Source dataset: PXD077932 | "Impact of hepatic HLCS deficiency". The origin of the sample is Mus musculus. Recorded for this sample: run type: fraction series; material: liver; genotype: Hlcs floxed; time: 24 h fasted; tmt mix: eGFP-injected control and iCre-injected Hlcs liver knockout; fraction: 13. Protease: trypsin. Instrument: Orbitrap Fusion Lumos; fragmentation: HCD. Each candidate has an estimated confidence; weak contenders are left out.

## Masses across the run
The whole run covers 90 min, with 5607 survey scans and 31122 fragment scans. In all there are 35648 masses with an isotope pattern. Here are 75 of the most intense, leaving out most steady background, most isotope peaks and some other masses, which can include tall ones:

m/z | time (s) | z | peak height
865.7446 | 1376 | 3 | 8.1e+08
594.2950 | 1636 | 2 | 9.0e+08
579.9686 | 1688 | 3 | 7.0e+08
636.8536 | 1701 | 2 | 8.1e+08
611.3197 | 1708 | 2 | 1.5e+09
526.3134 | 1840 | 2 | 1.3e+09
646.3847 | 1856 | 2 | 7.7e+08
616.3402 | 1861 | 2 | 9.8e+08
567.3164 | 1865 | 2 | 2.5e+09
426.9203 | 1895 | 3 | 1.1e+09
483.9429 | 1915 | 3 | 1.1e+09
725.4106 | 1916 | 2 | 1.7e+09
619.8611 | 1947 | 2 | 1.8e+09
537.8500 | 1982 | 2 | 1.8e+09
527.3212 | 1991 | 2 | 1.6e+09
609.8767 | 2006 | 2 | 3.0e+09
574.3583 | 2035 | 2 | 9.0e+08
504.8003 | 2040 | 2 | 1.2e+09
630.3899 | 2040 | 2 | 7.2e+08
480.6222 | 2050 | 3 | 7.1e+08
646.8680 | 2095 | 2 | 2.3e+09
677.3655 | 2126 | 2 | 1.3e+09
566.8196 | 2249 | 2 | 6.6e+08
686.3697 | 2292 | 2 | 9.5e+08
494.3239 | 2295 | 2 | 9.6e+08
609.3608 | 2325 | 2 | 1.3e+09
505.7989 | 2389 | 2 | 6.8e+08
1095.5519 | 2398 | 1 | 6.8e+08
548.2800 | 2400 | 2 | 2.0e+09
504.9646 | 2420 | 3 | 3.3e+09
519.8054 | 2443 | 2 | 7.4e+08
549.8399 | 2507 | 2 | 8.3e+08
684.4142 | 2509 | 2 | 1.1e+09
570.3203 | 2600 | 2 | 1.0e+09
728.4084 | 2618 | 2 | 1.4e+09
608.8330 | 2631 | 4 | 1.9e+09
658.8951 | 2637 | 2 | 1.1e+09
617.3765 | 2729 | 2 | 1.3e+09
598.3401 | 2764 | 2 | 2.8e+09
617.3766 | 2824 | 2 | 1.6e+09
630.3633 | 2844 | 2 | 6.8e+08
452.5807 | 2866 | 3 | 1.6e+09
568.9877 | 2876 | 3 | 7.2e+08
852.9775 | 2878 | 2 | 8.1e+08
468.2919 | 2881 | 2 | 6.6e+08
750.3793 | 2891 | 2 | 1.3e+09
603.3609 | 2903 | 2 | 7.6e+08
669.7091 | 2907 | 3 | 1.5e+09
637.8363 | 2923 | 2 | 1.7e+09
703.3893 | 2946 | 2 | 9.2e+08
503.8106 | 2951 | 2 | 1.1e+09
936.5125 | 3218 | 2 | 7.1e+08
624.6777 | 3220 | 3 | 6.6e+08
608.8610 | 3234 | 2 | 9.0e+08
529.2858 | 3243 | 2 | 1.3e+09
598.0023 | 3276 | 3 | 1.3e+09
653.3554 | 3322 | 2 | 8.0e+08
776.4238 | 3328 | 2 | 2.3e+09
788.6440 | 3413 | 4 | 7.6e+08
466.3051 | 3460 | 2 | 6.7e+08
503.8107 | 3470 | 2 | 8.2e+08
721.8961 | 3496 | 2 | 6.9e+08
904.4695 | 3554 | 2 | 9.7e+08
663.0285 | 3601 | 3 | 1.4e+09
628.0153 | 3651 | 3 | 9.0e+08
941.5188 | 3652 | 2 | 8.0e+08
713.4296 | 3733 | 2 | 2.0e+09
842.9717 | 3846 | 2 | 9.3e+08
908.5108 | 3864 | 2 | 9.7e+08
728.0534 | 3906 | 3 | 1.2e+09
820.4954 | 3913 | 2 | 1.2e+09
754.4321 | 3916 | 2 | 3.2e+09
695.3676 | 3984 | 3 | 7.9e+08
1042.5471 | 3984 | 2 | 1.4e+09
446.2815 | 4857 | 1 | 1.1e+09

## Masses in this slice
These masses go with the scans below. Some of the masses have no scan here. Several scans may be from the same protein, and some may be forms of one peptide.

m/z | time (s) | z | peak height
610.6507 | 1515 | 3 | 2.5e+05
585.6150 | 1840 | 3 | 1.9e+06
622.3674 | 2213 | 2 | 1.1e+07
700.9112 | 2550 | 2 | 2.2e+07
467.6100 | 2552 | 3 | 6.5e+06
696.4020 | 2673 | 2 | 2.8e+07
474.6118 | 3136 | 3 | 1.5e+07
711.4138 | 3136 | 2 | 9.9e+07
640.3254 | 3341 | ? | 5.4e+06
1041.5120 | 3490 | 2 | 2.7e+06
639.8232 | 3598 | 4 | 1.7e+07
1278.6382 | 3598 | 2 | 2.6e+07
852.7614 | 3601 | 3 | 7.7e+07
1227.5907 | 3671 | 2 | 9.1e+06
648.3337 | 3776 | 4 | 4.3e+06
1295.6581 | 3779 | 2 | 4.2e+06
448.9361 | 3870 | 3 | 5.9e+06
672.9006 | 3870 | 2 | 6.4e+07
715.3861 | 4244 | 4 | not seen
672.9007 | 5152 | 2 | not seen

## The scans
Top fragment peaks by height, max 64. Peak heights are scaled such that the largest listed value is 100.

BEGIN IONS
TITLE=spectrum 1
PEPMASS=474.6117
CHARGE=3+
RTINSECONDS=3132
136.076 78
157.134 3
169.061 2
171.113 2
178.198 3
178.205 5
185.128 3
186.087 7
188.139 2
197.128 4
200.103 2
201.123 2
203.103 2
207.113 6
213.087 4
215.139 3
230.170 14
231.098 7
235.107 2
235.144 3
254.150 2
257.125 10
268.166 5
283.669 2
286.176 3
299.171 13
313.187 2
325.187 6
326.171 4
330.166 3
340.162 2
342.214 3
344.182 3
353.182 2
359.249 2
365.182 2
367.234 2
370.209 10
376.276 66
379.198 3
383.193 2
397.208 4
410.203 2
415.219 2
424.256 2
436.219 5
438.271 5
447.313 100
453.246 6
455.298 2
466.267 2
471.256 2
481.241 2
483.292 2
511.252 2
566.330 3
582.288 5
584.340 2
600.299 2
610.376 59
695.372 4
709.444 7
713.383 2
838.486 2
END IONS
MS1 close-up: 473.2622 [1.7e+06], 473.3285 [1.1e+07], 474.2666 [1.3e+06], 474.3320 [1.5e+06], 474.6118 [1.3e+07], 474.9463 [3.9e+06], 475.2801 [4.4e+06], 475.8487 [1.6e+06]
Peak annotations:
376.28	y1 +K[TMT6plex]
447.31	y2 +A
610.38	y3 +Y
709.44	y4 +V
838.49	y5 +E
171.11	b2 +LG
299.17	b3 +Q
370.21	b4 +A
483.29	b5 +L
584.34	b6 +T
713.38	b7 +E
359.25	y1-NH3
353.18	b4-NH3
466.27	b5-NH3
566.33	b6-H2O
695.37	b7-H2O
342.21	a4
455.30	a5
157.13	int(AL-CO)
185.13	int(AL)
186.09	int(GQ)
197.13	int(LT-H2O)
200.10	int(QA)
203.10	int(TE-CO)
207.11	int(YA-CO)
213.09	int(TE-H2O)
215.14	int(LT)
231.10	int(TE)
235.11	int(YA)
257.13	int(GQA)
268.17	int(ALT-H2O)
286.18	int(ALT)
313.19	int(QAL)
326.17	int(LTE-H2O)
330.17	int(TEV)
344.18	int(LTE)
415.22	int(ALTE)
136.08	Imm-Y
230.17	tag ion
Plausible peptides:
  LGQALTEVYAK[TMT6plex]: confident
Protein: Vigilin (Hdlbp, Q8VDJ3)

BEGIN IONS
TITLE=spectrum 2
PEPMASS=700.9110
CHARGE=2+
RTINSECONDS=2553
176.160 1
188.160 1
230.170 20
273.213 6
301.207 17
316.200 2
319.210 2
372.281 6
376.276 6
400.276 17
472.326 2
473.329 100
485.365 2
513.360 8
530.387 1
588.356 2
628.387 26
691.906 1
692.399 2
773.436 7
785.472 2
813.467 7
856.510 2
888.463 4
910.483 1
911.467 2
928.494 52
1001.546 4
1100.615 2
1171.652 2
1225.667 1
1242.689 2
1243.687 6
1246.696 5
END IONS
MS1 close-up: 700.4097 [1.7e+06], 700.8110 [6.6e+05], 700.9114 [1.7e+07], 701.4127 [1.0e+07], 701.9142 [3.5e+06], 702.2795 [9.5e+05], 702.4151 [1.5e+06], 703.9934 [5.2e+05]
Peak annotations:
376.28	y1 +K[TMT6plex]
473.33	y2 +P
588.36	y3 +D
773.44	y5 +AN
888.46	y6 +D
1001.55	y7 +L
1100.62	y8 +V
301.21	b1 +[TMT6plex]-A
400.28	b2 +V
513.36	b3 +L
628.39	b4 +D
813.47	b6 +AN
928.49	b7 +D
910.48	b7-H2O
911.47	b7-NH3
273.21	a1
372.28	a2
485.37	a3
785.47	a6
691.91	p-H2O++
692.40	p-NH3++
230.17	tag ion
Plausible peptides:
  [TMT6plex]-AVLDANDPK[TMT6plex]: confident
Protein: Sterol-4-alpha-carboxylate 3-dehydrogenase, decarboxylating (Nsdhl, Q9R1J0)

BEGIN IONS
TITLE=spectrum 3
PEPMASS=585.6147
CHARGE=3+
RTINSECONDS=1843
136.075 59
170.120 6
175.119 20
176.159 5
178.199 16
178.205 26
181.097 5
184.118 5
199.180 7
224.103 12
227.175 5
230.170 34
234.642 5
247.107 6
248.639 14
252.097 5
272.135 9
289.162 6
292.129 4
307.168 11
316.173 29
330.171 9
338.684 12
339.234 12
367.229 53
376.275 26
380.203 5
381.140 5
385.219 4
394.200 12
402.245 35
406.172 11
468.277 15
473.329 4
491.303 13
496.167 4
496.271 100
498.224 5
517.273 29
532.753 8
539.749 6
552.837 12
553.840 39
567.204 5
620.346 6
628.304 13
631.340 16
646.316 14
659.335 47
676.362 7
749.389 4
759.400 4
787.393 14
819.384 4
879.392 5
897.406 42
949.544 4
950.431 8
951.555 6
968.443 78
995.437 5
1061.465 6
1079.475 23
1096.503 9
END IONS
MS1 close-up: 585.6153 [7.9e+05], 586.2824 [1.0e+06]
Peak annotations:
175.12	y1 +R
289.16	y2 +N
402.25	y3 +L
517.27	y4 +D
646.32	y5 +E
897.41	y8 +N[Ammonia-loss]GP
968.44	y9 +A
1096.50	y10 +Q
367.23	b1 +[TMT6plex]-H
184.12	b1++
496.27	b2 +E
248.64	b2++
659.34	b3 +Y
330.17	b3++
787.39	b4 +Q
394.20	b4++
272.14	y2-NH3
385.22	y3-NH3
628.30	y5-H2O
879.39	y8-H2O
950.43	y9-H2O
1079.48	y10-NH3
539.75	y10-H2O++
995.44	b7-NH3
498.22	b7-NH3++
339.23	a1
468.28	a2
631.34	a3
759.40	a4
252.10	int(N[Ammonia-loss]GP)
292.13	int(YQ)
381.14	int(N[Ammonia-loss]GPE)
136.08	Imm-Y
230.17	tag ion
Plausible peptides:
  [TMT6plex]-HEYQAN[Ammonia-loss]GPEDLNR: leaning
Protein: Destrin (Dstn, Q9R0P5), if the peptide is right

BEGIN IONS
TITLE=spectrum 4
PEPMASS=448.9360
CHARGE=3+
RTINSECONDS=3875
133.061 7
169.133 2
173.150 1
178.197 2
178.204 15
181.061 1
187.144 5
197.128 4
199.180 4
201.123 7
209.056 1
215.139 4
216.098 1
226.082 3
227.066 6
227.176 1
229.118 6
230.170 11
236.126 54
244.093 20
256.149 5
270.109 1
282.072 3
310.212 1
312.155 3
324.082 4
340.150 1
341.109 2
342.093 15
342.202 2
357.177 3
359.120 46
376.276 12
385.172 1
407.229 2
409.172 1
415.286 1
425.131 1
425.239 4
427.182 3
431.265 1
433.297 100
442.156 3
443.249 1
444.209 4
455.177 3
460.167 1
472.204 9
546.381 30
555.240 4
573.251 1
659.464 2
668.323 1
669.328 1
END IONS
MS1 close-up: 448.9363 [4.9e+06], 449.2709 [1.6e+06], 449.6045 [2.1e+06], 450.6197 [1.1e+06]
Peak annotations:
376.28	y1 +K[TMT6plex]
433.30	y2 +G
546.38	y3 +I
659.46	y4 +I
244.09	b2 +DQ
359.12	b3 +D
472.20	b4 +L
415.29	y2-H2O
226.08	b2-H2O
227.07	b2-NH3
341.11	b3-H2O
342.09	b3-NH3
455.18	b4-NH3
668.32	b6-H2O
216.10	a2
444.21	a4
187.14	int(IT-CO)
197.13	int(IT-H2O)
199.18	int(LI-CO)
201.12	int(DL-CO)
215.14	int(IT)
227.18	int(LI)
229.12	int(DL)
342.20	int(DLI)
357.18	int(QDL)
443.25	int(DLIT)
230.17	tag ion
Plausible peptides:
  DQDLITIIGK[TMT6plex]: confident
Protein: Vigilin (Hdlbp, Q8VDJ3)

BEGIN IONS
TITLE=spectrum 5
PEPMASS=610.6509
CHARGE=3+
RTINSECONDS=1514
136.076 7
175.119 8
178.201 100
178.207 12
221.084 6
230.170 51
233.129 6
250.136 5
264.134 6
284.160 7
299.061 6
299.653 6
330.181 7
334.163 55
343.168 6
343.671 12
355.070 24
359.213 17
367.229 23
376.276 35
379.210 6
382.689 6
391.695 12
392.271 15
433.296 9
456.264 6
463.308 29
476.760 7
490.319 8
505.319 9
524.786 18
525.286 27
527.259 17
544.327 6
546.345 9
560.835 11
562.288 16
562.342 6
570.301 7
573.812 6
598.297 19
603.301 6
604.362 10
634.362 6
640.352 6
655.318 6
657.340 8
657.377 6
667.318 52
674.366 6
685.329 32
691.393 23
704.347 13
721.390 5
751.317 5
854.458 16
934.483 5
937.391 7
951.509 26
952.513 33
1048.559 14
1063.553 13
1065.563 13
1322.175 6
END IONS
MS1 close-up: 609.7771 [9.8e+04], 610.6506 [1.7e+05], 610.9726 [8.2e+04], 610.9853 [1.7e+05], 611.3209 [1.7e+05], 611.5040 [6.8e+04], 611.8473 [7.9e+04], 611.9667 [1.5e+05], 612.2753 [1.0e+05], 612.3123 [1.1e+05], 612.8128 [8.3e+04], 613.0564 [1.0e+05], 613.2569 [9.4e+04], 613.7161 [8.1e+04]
Peak annotations:
376.28	y1 +K[TMT6plex]
490.32	y2 +N
604.36	y3 +N
691.39	y4 +S
854.46	y5 +Y
951.51	y6 +P
1048.56	y7 +P
524.79	y7++
367.23	b1 +[TMT6plex]-H
527.26	b2 +C[Carbamidomethyl]
264.13	b2++
598.30	b3 +A
299.65	b3++
685.33	b4 +S
343.17	b4++
391.70	b5++ +P
674.37	y4-NH3
934.48	y6-NH3
667.32	b4-H2O
334.16	b4-H2O++
382.69	b5-H2O++
570.30	a3
136.08	Imm-Y
230.17	tag ion
Plausible peptides:
  [TMT6plex]-HC[Carbamidomethyl]ASPPPYSNNK[TMT6plex]: confident
Protein: Sterol-4-alpha-carboxylate 3-dehydrogenase, decarboxylating (Nsdhl, Q9R1J0)

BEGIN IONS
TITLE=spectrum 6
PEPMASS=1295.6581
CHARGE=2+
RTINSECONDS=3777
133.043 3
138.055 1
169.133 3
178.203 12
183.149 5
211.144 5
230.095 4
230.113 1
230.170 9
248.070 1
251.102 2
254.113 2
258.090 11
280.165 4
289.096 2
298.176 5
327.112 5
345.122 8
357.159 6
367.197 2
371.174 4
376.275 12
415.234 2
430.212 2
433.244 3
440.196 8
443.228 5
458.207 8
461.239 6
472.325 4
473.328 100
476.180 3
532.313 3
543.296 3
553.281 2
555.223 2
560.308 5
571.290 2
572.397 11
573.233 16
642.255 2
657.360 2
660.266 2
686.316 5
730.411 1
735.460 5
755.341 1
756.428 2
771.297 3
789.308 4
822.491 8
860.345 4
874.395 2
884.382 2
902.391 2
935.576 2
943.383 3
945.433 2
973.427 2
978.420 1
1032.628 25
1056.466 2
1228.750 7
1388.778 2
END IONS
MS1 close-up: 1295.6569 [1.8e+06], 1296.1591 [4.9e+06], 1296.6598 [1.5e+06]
Peak annotations:
376.28	y1 +K[TMT6plex]
473.33	y2 +P
572.40	y3 +V
735.46	y4 +Y
822.49	y5 +S
935.58	y6 +L
1032.63	y7 +P
1228.75	y9 +PV
1388.78	y10 +C[Carbamidomethyl]
211.14	b2 +LP
371.17	b3 +C[Carbamidomethyl]
458.21	b4 +S
571.29	b5 +L
686.32	b6 +D
902.39	b8 +SE
973.43	b9 +A
440.20	b4-H2O
553.28	b5-H2O
755.34	b7-H2O
884.38	b8-H2O
1056.47	b10-H2O
183.15	a2
430.21	a4
543.30	a5
874.40	a8
945.43	a9
230.10	int(PC[Carbamidomethyl]-CO)
230.11	int(TQ)
248.07	int(C[Carbamidomethyl]S)
251.10	int(SY)
258.09	int(PC[Carbamidomethyl])
280.17	int(PLS-H2O)
289.10	int(QC[Carbamidomethyl])
298.18	int(PLS)
327.11	int(PC[Carbamidomethyl]S-H2O)
345.12	int(PC[Carbamidomethyl]S)
357.16	int(C[Carbamidomethyl]PV)
461.24	int(PLSY)
476.18	int(C[Carbamidomethyl]SLD)
560.31	int(PLSYV)
573.23	int(PC[Carbamidomethyl]SLD)
657.36	int(PVPLSY)
660.27	int(PC[Carbamidomethyl]SLDS)
133.04	Imm-C(cam)
230.17	tag ion
Plausible peptides:
  LPC[Carbamidomethyl]SLDSEATQC[Carbamidomethyl]PVPLSYVPK[TMT6plex]: confident
Protein: UDP-glucuronosyltransferase 1A1 (Ugt1a1, Q63886)

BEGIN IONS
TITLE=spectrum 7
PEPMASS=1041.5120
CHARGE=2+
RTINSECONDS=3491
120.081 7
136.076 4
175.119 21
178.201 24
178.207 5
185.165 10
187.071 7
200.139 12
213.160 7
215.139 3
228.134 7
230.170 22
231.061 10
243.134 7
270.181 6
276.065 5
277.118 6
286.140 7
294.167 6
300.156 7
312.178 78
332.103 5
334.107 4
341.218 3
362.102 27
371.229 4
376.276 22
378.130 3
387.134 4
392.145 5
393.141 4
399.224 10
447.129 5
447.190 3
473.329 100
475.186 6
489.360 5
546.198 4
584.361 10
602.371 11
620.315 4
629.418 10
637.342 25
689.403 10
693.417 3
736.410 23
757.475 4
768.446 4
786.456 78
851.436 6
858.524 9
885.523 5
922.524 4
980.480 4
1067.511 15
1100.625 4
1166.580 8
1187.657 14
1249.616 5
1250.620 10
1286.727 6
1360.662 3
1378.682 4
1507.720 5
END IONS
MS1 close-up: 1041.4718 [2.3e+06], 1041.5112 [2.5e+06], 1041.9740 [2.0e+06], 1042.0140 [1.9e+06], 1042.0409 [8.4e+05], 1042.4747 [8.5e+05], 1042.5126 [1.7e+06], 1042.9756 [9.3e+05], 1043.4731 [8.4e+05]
Peak annotations:
175.12	y1 +R
312.18	y2 +H
637.34	y5 +PLD
736.41	y6 +V
851.44	y7 +D
980.48	y8 +E
1067.51	y9 +S
1166.58	y10 +V
213.16	b2 +IV
270.18	b3 +G
399.22	b4 +E
294.17	y2-H2O
620.32	y5-NH3
1249.62	y11-CH4SO
185.17	a2
371.23	a4
286.14	int(VGE)
300.16	int(GEL)
Plausible peptides:
  IVGELEQM[Oxidation]VSEDVPLDHR: confident
Protein: Vigilin (Hdlbp, Q8VDJ3)

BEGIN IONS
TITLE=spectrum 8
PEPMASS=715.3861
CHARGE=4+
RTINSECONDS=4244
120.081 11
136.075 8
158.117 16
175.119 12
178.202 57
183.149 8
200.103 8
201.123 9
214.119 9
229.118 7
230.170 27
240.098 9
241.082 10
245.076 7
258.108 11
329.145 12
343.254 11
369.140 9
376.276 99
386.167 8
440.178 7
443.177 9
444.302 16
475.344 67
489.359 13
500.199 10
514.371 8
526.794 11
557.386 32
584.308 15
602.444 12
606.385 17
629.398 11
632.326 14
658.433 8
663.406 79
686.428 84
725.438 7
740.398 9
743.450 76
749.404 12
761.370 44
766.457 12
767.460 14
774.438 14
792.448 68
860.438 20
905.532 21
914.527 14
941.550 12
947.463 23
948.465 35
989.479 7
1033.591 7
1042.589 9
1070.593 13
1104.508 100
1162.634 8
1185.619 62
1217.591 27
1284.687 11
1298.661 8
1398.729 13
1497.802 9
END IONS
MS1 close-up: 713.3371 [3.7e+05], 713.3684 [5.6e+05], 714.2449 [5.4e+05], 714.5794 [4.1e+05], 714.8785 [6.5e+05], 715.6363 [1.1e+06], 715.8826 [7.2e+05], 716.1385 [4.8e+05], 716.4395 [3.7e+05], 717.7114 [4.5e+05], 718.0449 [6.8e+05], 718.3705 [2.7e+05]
Peak annotations:
376.28	y1 +K[TMT6plex]
475.34	y2 +V
606.39	y3 +M
663.41	y4 +G
792.45	y5 +E
905.53	y6 +I
1033.59	y7 +Q
1162.63	y8 +E
343.25	b1 +[TMT6plex]-I
444.30	b2 +T
557.39	b3 +L
686.43	b4 +E
743.45	b5 +G
941.55	b7 +PT
1070.59	b8 +E
1185.62	b9 +D
1284.69	b10 +V
1398.73	b11 +N
1497.80	b12 +V
774.44	y5-H2O
725.44	b5-H2O
658.43	a4
200.10	int(AQ)
214.12	int(VN)
240.10	int(QE-H2O)
245.08	int(ED)
258.11	int(QE)
329.15	int(DVN)
386.17	int(QEQ)
443.18	int(PTED)
230.17	tag ion
Plausible peptides:
  [TMT6plex]-ITLEGPTEDVNVAQEQIEGMVK[TMT6plex]: confident
Protein: Vigilin (Hdlbp, Q8VDJ3)

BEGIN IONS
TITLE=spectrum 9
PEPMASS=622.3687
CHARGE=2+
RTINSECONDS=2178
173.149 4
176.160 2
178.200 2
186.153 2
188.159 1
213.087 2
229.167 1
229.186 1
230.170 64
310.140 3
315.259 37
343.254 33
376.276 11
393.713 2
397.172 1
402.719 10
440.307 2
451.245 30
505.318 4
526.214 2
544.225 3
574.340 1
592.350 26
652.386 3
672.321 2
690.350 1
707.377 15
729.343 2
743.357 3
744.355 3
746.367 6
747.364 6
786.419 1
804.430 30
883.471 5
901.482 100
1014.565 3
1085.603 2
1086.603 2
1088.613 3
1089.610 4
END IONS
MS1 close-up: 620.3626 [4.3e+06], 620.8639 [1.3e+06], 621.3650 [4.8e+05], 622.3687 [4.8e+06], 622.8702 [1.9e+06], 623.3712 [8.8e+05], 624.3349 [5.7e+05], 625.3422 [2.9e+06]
Peak annotations:
376.28	y1 +K[TMT6plex]
505.32	y2 +E
592.35	y3 +S
707.38	y4 +D
804.43	y5 +P
402.72	y5++
901.48	y6 +P
451.25	y6++
343.25	b1 +[TMT6plex]-I
440.31	b2 +P
652.39	b4 +PD
574.34	y3-H2O
690.35	y4-NH3
786.42	y5-H2O
393.71	y5-H2O++
883.47	y6-H2O
315.26	a1
213.09	int(PD)
310.14	int(PPD)
397.17	int(PPDS)
526.21	int(PPDSE)
230.17	tag ion
Plausible peptides:
  [TMT6plex]-IPPDSEK[TMT6plex]: confident
Protein: Vigilin (Hdlbp, Q8VDJ3) (or a close relative)

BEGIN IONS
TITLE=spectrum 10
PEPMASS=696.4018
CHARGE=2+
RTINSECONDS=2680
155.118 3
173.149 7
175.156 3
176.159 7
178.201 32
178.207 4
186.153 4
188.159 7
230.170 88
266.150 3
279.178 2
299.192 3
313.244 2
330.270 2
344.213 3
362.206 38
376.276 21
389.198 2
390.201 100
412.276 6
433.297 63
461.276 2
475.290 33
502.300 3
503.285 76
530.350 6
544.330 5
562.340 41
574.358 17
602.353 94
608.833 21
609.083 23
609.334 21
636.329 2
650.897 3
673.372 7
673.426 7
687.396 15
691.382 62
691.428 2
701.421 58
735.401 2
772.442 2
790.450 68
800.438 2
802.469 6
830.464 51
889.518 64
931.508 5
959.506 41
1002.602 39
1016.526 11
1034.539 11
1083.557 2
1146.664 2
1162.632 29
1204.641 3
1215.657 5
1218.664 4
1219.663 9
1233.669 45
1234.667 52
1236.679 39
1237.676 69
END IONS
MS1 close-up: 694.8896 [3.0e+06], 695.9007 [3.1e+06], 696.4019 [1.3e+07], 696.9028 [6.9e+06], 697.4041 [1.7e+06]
Peak annotations:
376.28	y1 +K[TMT6plex]
433.30	y2 +G
562.34	y3 +E
691.38	y4 +E
790.45	y5 +V
889.52	y6 +V
1002.60	y7 +I
390.20	b1 +[TMT6plex]-C[Carbamidomethyl]
503.29	b2 +I
602.35	b3 +V
701.42	b4 +V
830.46	b5 +E
959.51	b6 +E
1016.53	b7 +G
544.33	y3-H2O
673.37	y4-H2O
772.44	y5-H2O
362.21	a1
475.29	a2
574.36	a3
673.43	a4
802.47	a5
931.51	a6
687.40	p-H2O++
230.17	tag ion
Plausible peptides:
  [TMT6plex]-C[Carbamidomethyl]IVVEEGK[TMT6plex]: confident
Protein: Destrin (Dstn, Q9R0P5)

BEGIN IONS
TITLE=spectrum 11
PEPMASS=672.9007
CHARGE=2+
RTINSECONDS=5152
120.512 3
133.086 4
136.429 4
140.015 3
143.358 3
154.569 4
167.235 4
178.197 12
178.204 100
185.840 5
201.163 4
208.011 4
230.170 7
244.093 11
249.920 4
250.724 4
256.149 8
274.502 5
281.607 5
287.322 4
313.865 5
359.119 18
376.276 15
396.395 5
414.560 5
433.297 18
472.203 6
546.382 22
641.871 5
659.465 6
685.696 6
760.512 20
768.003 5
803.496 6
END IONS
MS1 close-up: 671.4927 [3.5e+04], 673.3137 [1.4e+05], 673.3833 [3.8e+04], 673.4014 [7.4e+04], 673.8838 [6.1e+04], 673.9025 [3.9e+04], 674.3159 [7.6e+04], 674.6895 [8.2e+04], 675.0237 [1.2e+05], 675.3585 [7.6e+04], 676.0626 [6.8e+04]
The same neutral mass as scan 4, at another charge, but 21 min later. The peaks in common include scan 4's b2, b3, b4, y1, y2, y3 and y4.
Peak annotations:
376.28	y1 +K[TMT6plex]
433.30	y2 +G
546.38	y3 +I
659.47	y4 +I
760.51	y5 +T
244.09	b2 +DQ
359.12	b3 +D
472.20	b4 +L
230.17	tag ion
Plausible peptides:
  DQDLITIIGK[TMT6plex]: confident
Protein: Vigilin (Hdlbp, Q8VDJ3)

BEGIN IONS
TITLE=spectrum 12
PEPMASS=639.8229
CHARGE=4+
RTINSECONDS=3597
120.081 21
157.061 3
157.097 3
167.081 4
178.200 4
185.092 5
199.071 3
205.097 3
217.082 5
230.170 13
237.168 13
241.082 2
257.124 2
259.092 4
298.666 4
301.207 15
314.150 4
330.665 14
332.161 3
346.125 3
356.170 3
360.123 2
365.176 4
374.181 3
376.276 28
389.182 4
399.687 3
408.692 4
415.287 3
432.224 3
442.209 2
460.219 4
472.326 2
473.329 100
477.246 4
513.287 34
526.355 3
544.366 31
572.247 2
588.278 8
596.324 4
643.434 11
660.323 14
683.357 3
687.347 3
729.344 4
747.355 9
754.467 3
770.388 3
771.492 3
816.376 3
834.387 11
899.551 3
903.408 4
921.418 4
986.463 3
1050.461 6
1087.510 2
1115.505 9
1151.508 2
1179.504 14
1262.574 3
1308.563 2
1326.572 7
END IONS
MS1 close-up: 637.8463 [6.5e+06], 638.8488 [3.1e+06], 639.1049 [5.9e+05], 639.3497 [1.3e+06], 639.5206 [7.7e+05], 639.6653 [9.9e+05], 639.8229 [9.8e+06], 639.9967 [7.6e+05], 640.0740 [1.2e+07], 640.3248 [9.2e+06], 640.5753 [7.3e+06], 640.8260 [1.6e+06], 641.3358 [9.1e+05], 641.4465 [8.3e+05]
Peak annotations:
376.28	y1 +K[TMT6plex]
473.33	y2 +P
237.17	y2++
544.37	y3 +A
643.43	y4 +V
771.49	y5 +Q
899.55	y7 +GA
301.21	b1 +[TMT6plex]-A
513.29	b3 +PD
660.32	b4 +M[Oxidation]
747.36	b5 +S
834.39	b6 +S
921.42	b7 +S
1050.46	b8 +E
1179.50	b9 +E
1326.57	b10 +F
526.36	y3-H2O
754.47	y5-NH3
596.32	b4-CH4SO
683.36	b5-CH4SO
729.34	b5-H2O
770.39	b6-CH4SO
816.38	b6-H2O
903.41	b7-H2O
986.46	b8-CH4SO
1115.51	b9-CH4SO
1262.57	b10-CH4SO
1308.56	b10-H2O
1151.51	a9
157.10	int(PS-CO)
167.08	int(PS-H2O)
185.09	int(PS)
199.07	int(SE-H2O)
205.10	int(FG)
217.08	int(SE)
241.08	int(EE-H2O)
257.12	int(GAQ)
259.09	int(EE)
314.15	int(FPS-H2O)
332.16	int(FPS)
346.13	int(SEE)
360.12	int(PDM[Oxidation])
389.18	int(PSFG)
460.22	int(PSFGA)
588.28	int(PSFGAQ)
120.08	Imm-F
230.17	tag ion
Plausible peptides:
  [TMT6plex]-APDM[Oxidation]SSSEEFPSFGAQVAPK[TMT6plex]: confident
Protein: Vigilin (Hdlbp, Q8VDJ3)

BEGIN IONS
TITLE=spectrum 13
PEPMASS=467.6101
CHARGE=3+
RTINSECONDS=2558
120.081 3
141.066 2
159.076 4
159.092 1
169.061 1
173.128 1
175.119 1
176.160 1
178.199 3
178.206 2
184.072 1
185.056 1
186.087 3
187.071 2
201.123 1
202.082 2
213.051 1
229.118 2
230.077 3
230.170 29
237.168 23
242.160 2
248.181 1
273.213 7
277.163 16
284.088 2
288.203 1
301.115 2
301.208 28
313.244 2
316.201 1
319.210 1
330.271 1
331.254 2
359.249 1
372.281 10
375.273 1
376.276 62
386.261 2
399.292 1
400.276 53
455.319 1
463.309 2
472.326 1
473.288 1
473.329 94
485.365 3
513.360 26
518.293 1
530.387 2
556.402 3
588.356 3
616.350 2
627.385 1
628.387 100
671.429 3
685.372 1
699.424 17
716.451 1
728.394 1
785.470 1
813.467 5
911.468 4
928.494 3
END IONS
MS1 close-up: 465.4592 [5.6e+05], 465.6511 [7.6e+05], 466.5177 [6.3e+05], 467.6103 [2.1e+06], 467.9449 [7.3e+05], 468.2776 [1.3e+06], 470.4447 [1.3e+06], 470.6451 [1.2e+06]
The same neutral mass as scan 2, in a different charge state and at about the same time. Shared peaks include scan 2's b2, b3, b4, b6, b7, y1, y2 and y3.
Peak annotations:
376.28	y1 +K[TMT6plex]
473.33	y2 +P
237.17	y2++
588.36	y3 +D
301.21	b1 +[TMT6plex]-A
400.28	b2 +V
513.36	b3 +L
628.39	b4 +D
699.42	b5 +A
813.47	b6 +N
928.49	b7 +D
359.25	y1-NH3
455.32	y2-H2O
685.37	y4-NH3
911.47	b7-NH3
273.21	a1
372.28	a2
485.37	a3
671.43	a5
785.47	a6
159.08	int(DA-CO)
186.09	int(AN)
187.07	int(DA)
201.12	int(LD-CO)
202.08	int(ND-CO)
229.12	int(LD)
230.08	int(ND)
301.12	int(DAN)
230.17	tag ion
Plausible peptides:
  [TMT6plex]-AVLDANDPK[TMT6plex]: confident
Protein: Sterol-4-alpha-carboxylate 3-dehydrogenase, decarboxylating (Nsdhl, Q9R1J0)

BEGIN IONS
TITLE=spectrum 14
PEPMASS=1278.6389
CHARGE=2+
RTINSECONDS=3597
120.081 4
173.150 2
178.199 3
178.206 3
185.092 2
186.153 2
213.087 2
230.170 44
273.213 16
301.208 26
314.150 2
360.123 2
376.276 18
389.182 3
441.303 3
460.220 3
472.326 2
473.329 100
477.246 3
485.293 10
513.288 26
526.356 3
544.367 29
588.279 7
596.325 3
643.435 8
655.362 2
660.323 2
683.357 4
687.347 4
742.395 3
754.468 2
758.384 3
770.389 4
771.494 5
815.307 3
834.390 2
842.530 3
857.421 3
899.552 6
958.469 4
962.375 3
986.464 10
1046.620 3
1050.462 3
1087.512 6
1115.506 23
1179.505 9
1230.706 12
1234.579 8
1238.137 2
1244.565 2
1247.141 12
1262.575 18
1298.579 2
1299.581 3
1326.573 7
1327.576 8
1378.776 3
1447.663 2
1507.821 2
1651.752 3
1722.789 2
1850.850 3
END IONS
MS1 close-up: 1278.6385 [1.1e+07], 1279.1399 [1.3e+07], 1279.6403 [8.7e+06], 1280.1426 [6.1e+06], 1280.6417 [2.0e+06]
Same neutral mass as scan 12, at another charge and at about the same time. The peaks in common include that scan's b9, b10, y1, y2, y3, y4, y5 and y7.
Peak annotations:
376.28	y1 +K[TMT6plex]
473.33	y2 +P
544.37	y3 +A
643.44	y4 +V
771.49	y5 +Q
842.53	y6 +A
899.55	y7 +G
1046.62	y8 +F
1230.71	y10 +PS
301.21	b1 +[TMT6plex]-A
513.29	b3 +PD
660.32	b4 +M[Oxidation]
834.39	b6 +SS
1050.46	b8 +SE
1179.51	b9 +E
1326.57	b10 +F
526.36	y3-H2O
754.47	y5-NH3
596.33	b4-CH4SO
683.36	b5-CH4SO
770.39	b6-CH4SO
857.42	b7-CH4SO
986.46	b8-CH4SO
1115.51	b9-CH4SO
1262.58	b10-CH4SO
273.21	a1
485.29	a3
1298.58	a10
185.09	int(PS)
213.09	int(PD)
360.12	int(PDM[Oxidation])
389.18	int(PSFG)
460.22	int(PSFGA)
588.28	int(PSFGAQ)
120.08	Imm-F
230.17	tag ion
1299.58	a10 iso1
1327.58	b10 iso1
Plausible peptides:
  [TMT6plex]-APDM[Oxidation]SSSEEFPSFGAQVAPK[TMT6plex]: confident
Protein: Vigilin (Hdlbp, Q8VDJ3)

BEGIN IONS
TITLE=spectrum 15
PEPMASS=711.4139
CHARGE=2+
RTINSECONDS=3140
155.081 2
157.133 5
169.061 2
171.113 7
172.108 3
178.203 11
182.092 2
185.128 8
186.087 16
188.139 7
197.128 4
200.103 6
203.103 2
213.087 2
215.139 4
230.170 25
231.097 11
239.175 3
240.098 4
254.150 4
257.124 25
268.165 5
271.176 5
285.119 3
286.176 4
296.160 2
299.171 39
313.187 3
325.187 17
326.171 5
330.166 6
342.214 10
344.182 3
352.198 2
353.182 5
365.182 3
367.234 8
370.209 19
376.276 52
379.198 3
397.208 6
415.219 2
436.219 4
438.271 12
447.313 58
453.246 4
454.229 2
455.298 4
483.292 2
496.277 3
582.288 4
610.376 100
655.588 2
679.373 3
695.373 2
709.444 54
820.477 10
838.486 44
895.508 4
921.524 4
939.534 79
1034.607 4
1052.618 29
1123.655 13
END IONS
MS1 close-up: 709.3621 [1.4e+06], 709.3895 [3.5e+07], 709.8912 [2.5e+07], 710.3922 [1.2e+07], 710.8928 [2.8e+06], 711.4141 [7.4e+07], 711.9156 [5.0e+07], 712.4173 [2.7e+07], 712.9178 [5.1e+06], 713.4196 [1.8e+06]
The same neutral mass as scan 1, in a different charge state and at about the same time. Recurring here: scan 1's b3, b4, b5, y1, y2, y3, y4 and y5.
Peak annotations:
376.28	y1 +K[TMT6plex]
447.31	y2 +A
610.38	y3 +Y
709.44	y4 +V
838.49	y5 +E
939.53	y6 +T
1052.62	y7 +L
1123.66	y8 +A
171.11	b2 +LG
299.17	b3 +Q
370.21	b4 +A
483.29	b5 +L
820.48	y5-H2O
921.52	y6-H2O
1034.61	y7-H2O
352.20	b4-H2O
353.18	b4-NH3
695.37	b7-H2O
271.18	a3
342.21	a4
455.30	a5
157.13	int(AL-CO)
172.11	int(QA-CO)
185.13	int(AL)
186.09	int(GQ)
197.13	int(LT-H2O)
200.10	int(QA)
203.10	int(TE-CO)
213.09	int(TE-H2O)
215.14	int(LT)
231.10	int(TE)
257.12	int(GQA)
268.17	int(ALT-H2O)
286.18	int(ALT)
313.19	int(QAL)
326.17	int(LTE-H2O)
330.17	int(TEV)
344.18	int(LTE)
415.22	int(ALTE)
230.17	tag ion
Plausible peptides:
  LGQALTEVYAK[TMT6plex]: confident
Protein: Vigilin (Hdlbp, Q8VDJ3)

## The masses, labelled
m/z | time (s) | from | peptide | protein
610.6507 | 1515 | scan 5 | [TMT6plex]-HC[Carbamidomethyl]ASPPPYSNNK[TMT6plex] | Nsdhl
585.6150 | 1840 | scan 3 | [TMT6plex]-HEYQAN[Ammonia-loss]GPEDLNR (uncertain) | Dstn, if the peptide is right
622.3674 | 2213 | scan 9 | [TMT6plex]-IPPDSEK[TMT6plex] | Hdlbp (or a close relative)
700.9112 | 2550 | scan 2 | [TMT6plex]-AVLDANDPK[TMT6plex] | Nsdhl
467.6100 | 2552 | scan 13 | [TMT6plex]-AVLDANDPK[TMT6plex] | Nsdhl
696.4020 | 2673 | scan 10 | [TMT6plex]-C[Carbamidomethyl]IVVEEGK[TMT6plex] | Dstn
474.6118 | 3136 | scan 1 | LGQALTEVYAK[TMT6plex] | Hdlbp
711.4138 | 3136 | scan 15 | LGQALTEVYAK[TMT6plex] | Hdlbp
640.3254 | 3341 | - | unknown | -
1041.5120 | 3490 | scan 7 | IVGELEQM[Oxidation]VSEDVPLDHR | Hdlbp
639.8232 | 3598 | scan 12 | [TMT6plex]-APDM[Oxidation]SSSEEFPSFGAQVAPK[TMT6plex] | Hdlbp
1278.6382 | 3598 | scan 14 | [TMT6plex]-APDM[Oxidation]SSSEEFPSFGAQVAPK[TMT6plex] | Hdlbp
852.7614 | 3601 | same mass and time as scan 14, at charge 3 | [TMT6plex]-APDM[Oxidation]SSSEEFPSFGAQVAPK[TMT6plex] | Hdlbp
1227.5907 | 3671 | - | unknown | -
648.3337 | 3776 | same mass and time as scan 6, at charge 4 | LPC[Carbamidomethyl]SLDSEATQC[Carbamidomethyl]PVPLSYVPK[TMT6plex] | Ugt1a1
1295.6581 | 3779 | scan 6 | LPC[Carbamidomethyl]SLDSEATQC[Carbamidomethyl]PVPLSYVPK[TMT6plex] | Ugt1a1
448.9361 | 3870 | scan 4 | DQDLITIIGK[TMT6plex] | Hdlbp
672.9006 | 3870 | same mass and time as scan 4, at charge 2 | DQDLITIIGK[TMT6plex] | Hdlbp
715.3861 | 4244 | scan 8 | [TMT6plex]-ITLEGPTEDVNVAQEQIEGMVK[TMT6plex] | Hdlbp
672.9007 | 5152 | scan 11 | DQDLITIIGK[TMT6plex] | Hdlbp

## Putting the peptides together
- Scans 1, 4, 7, 8, 9, 11, 12, 14 and 15: 6 peptides of Vigilin (Hdlbp, Q8VDJ3). These scans cover residues 350-360, 408-429, 471-477, 770-779, 1120-1137 and 1241-1260 of its 1268 residues. 1 of the peptides could also come from a close relative.
- Scans 2, 5 and 13: 2 peptides of Sterol-4-alpha-carboxylate 3-dehydrogenase, decarboxylating (Nsdhl, Q9R1J0). These scans cover residues 92-103 and 171-179 of its 362 residues.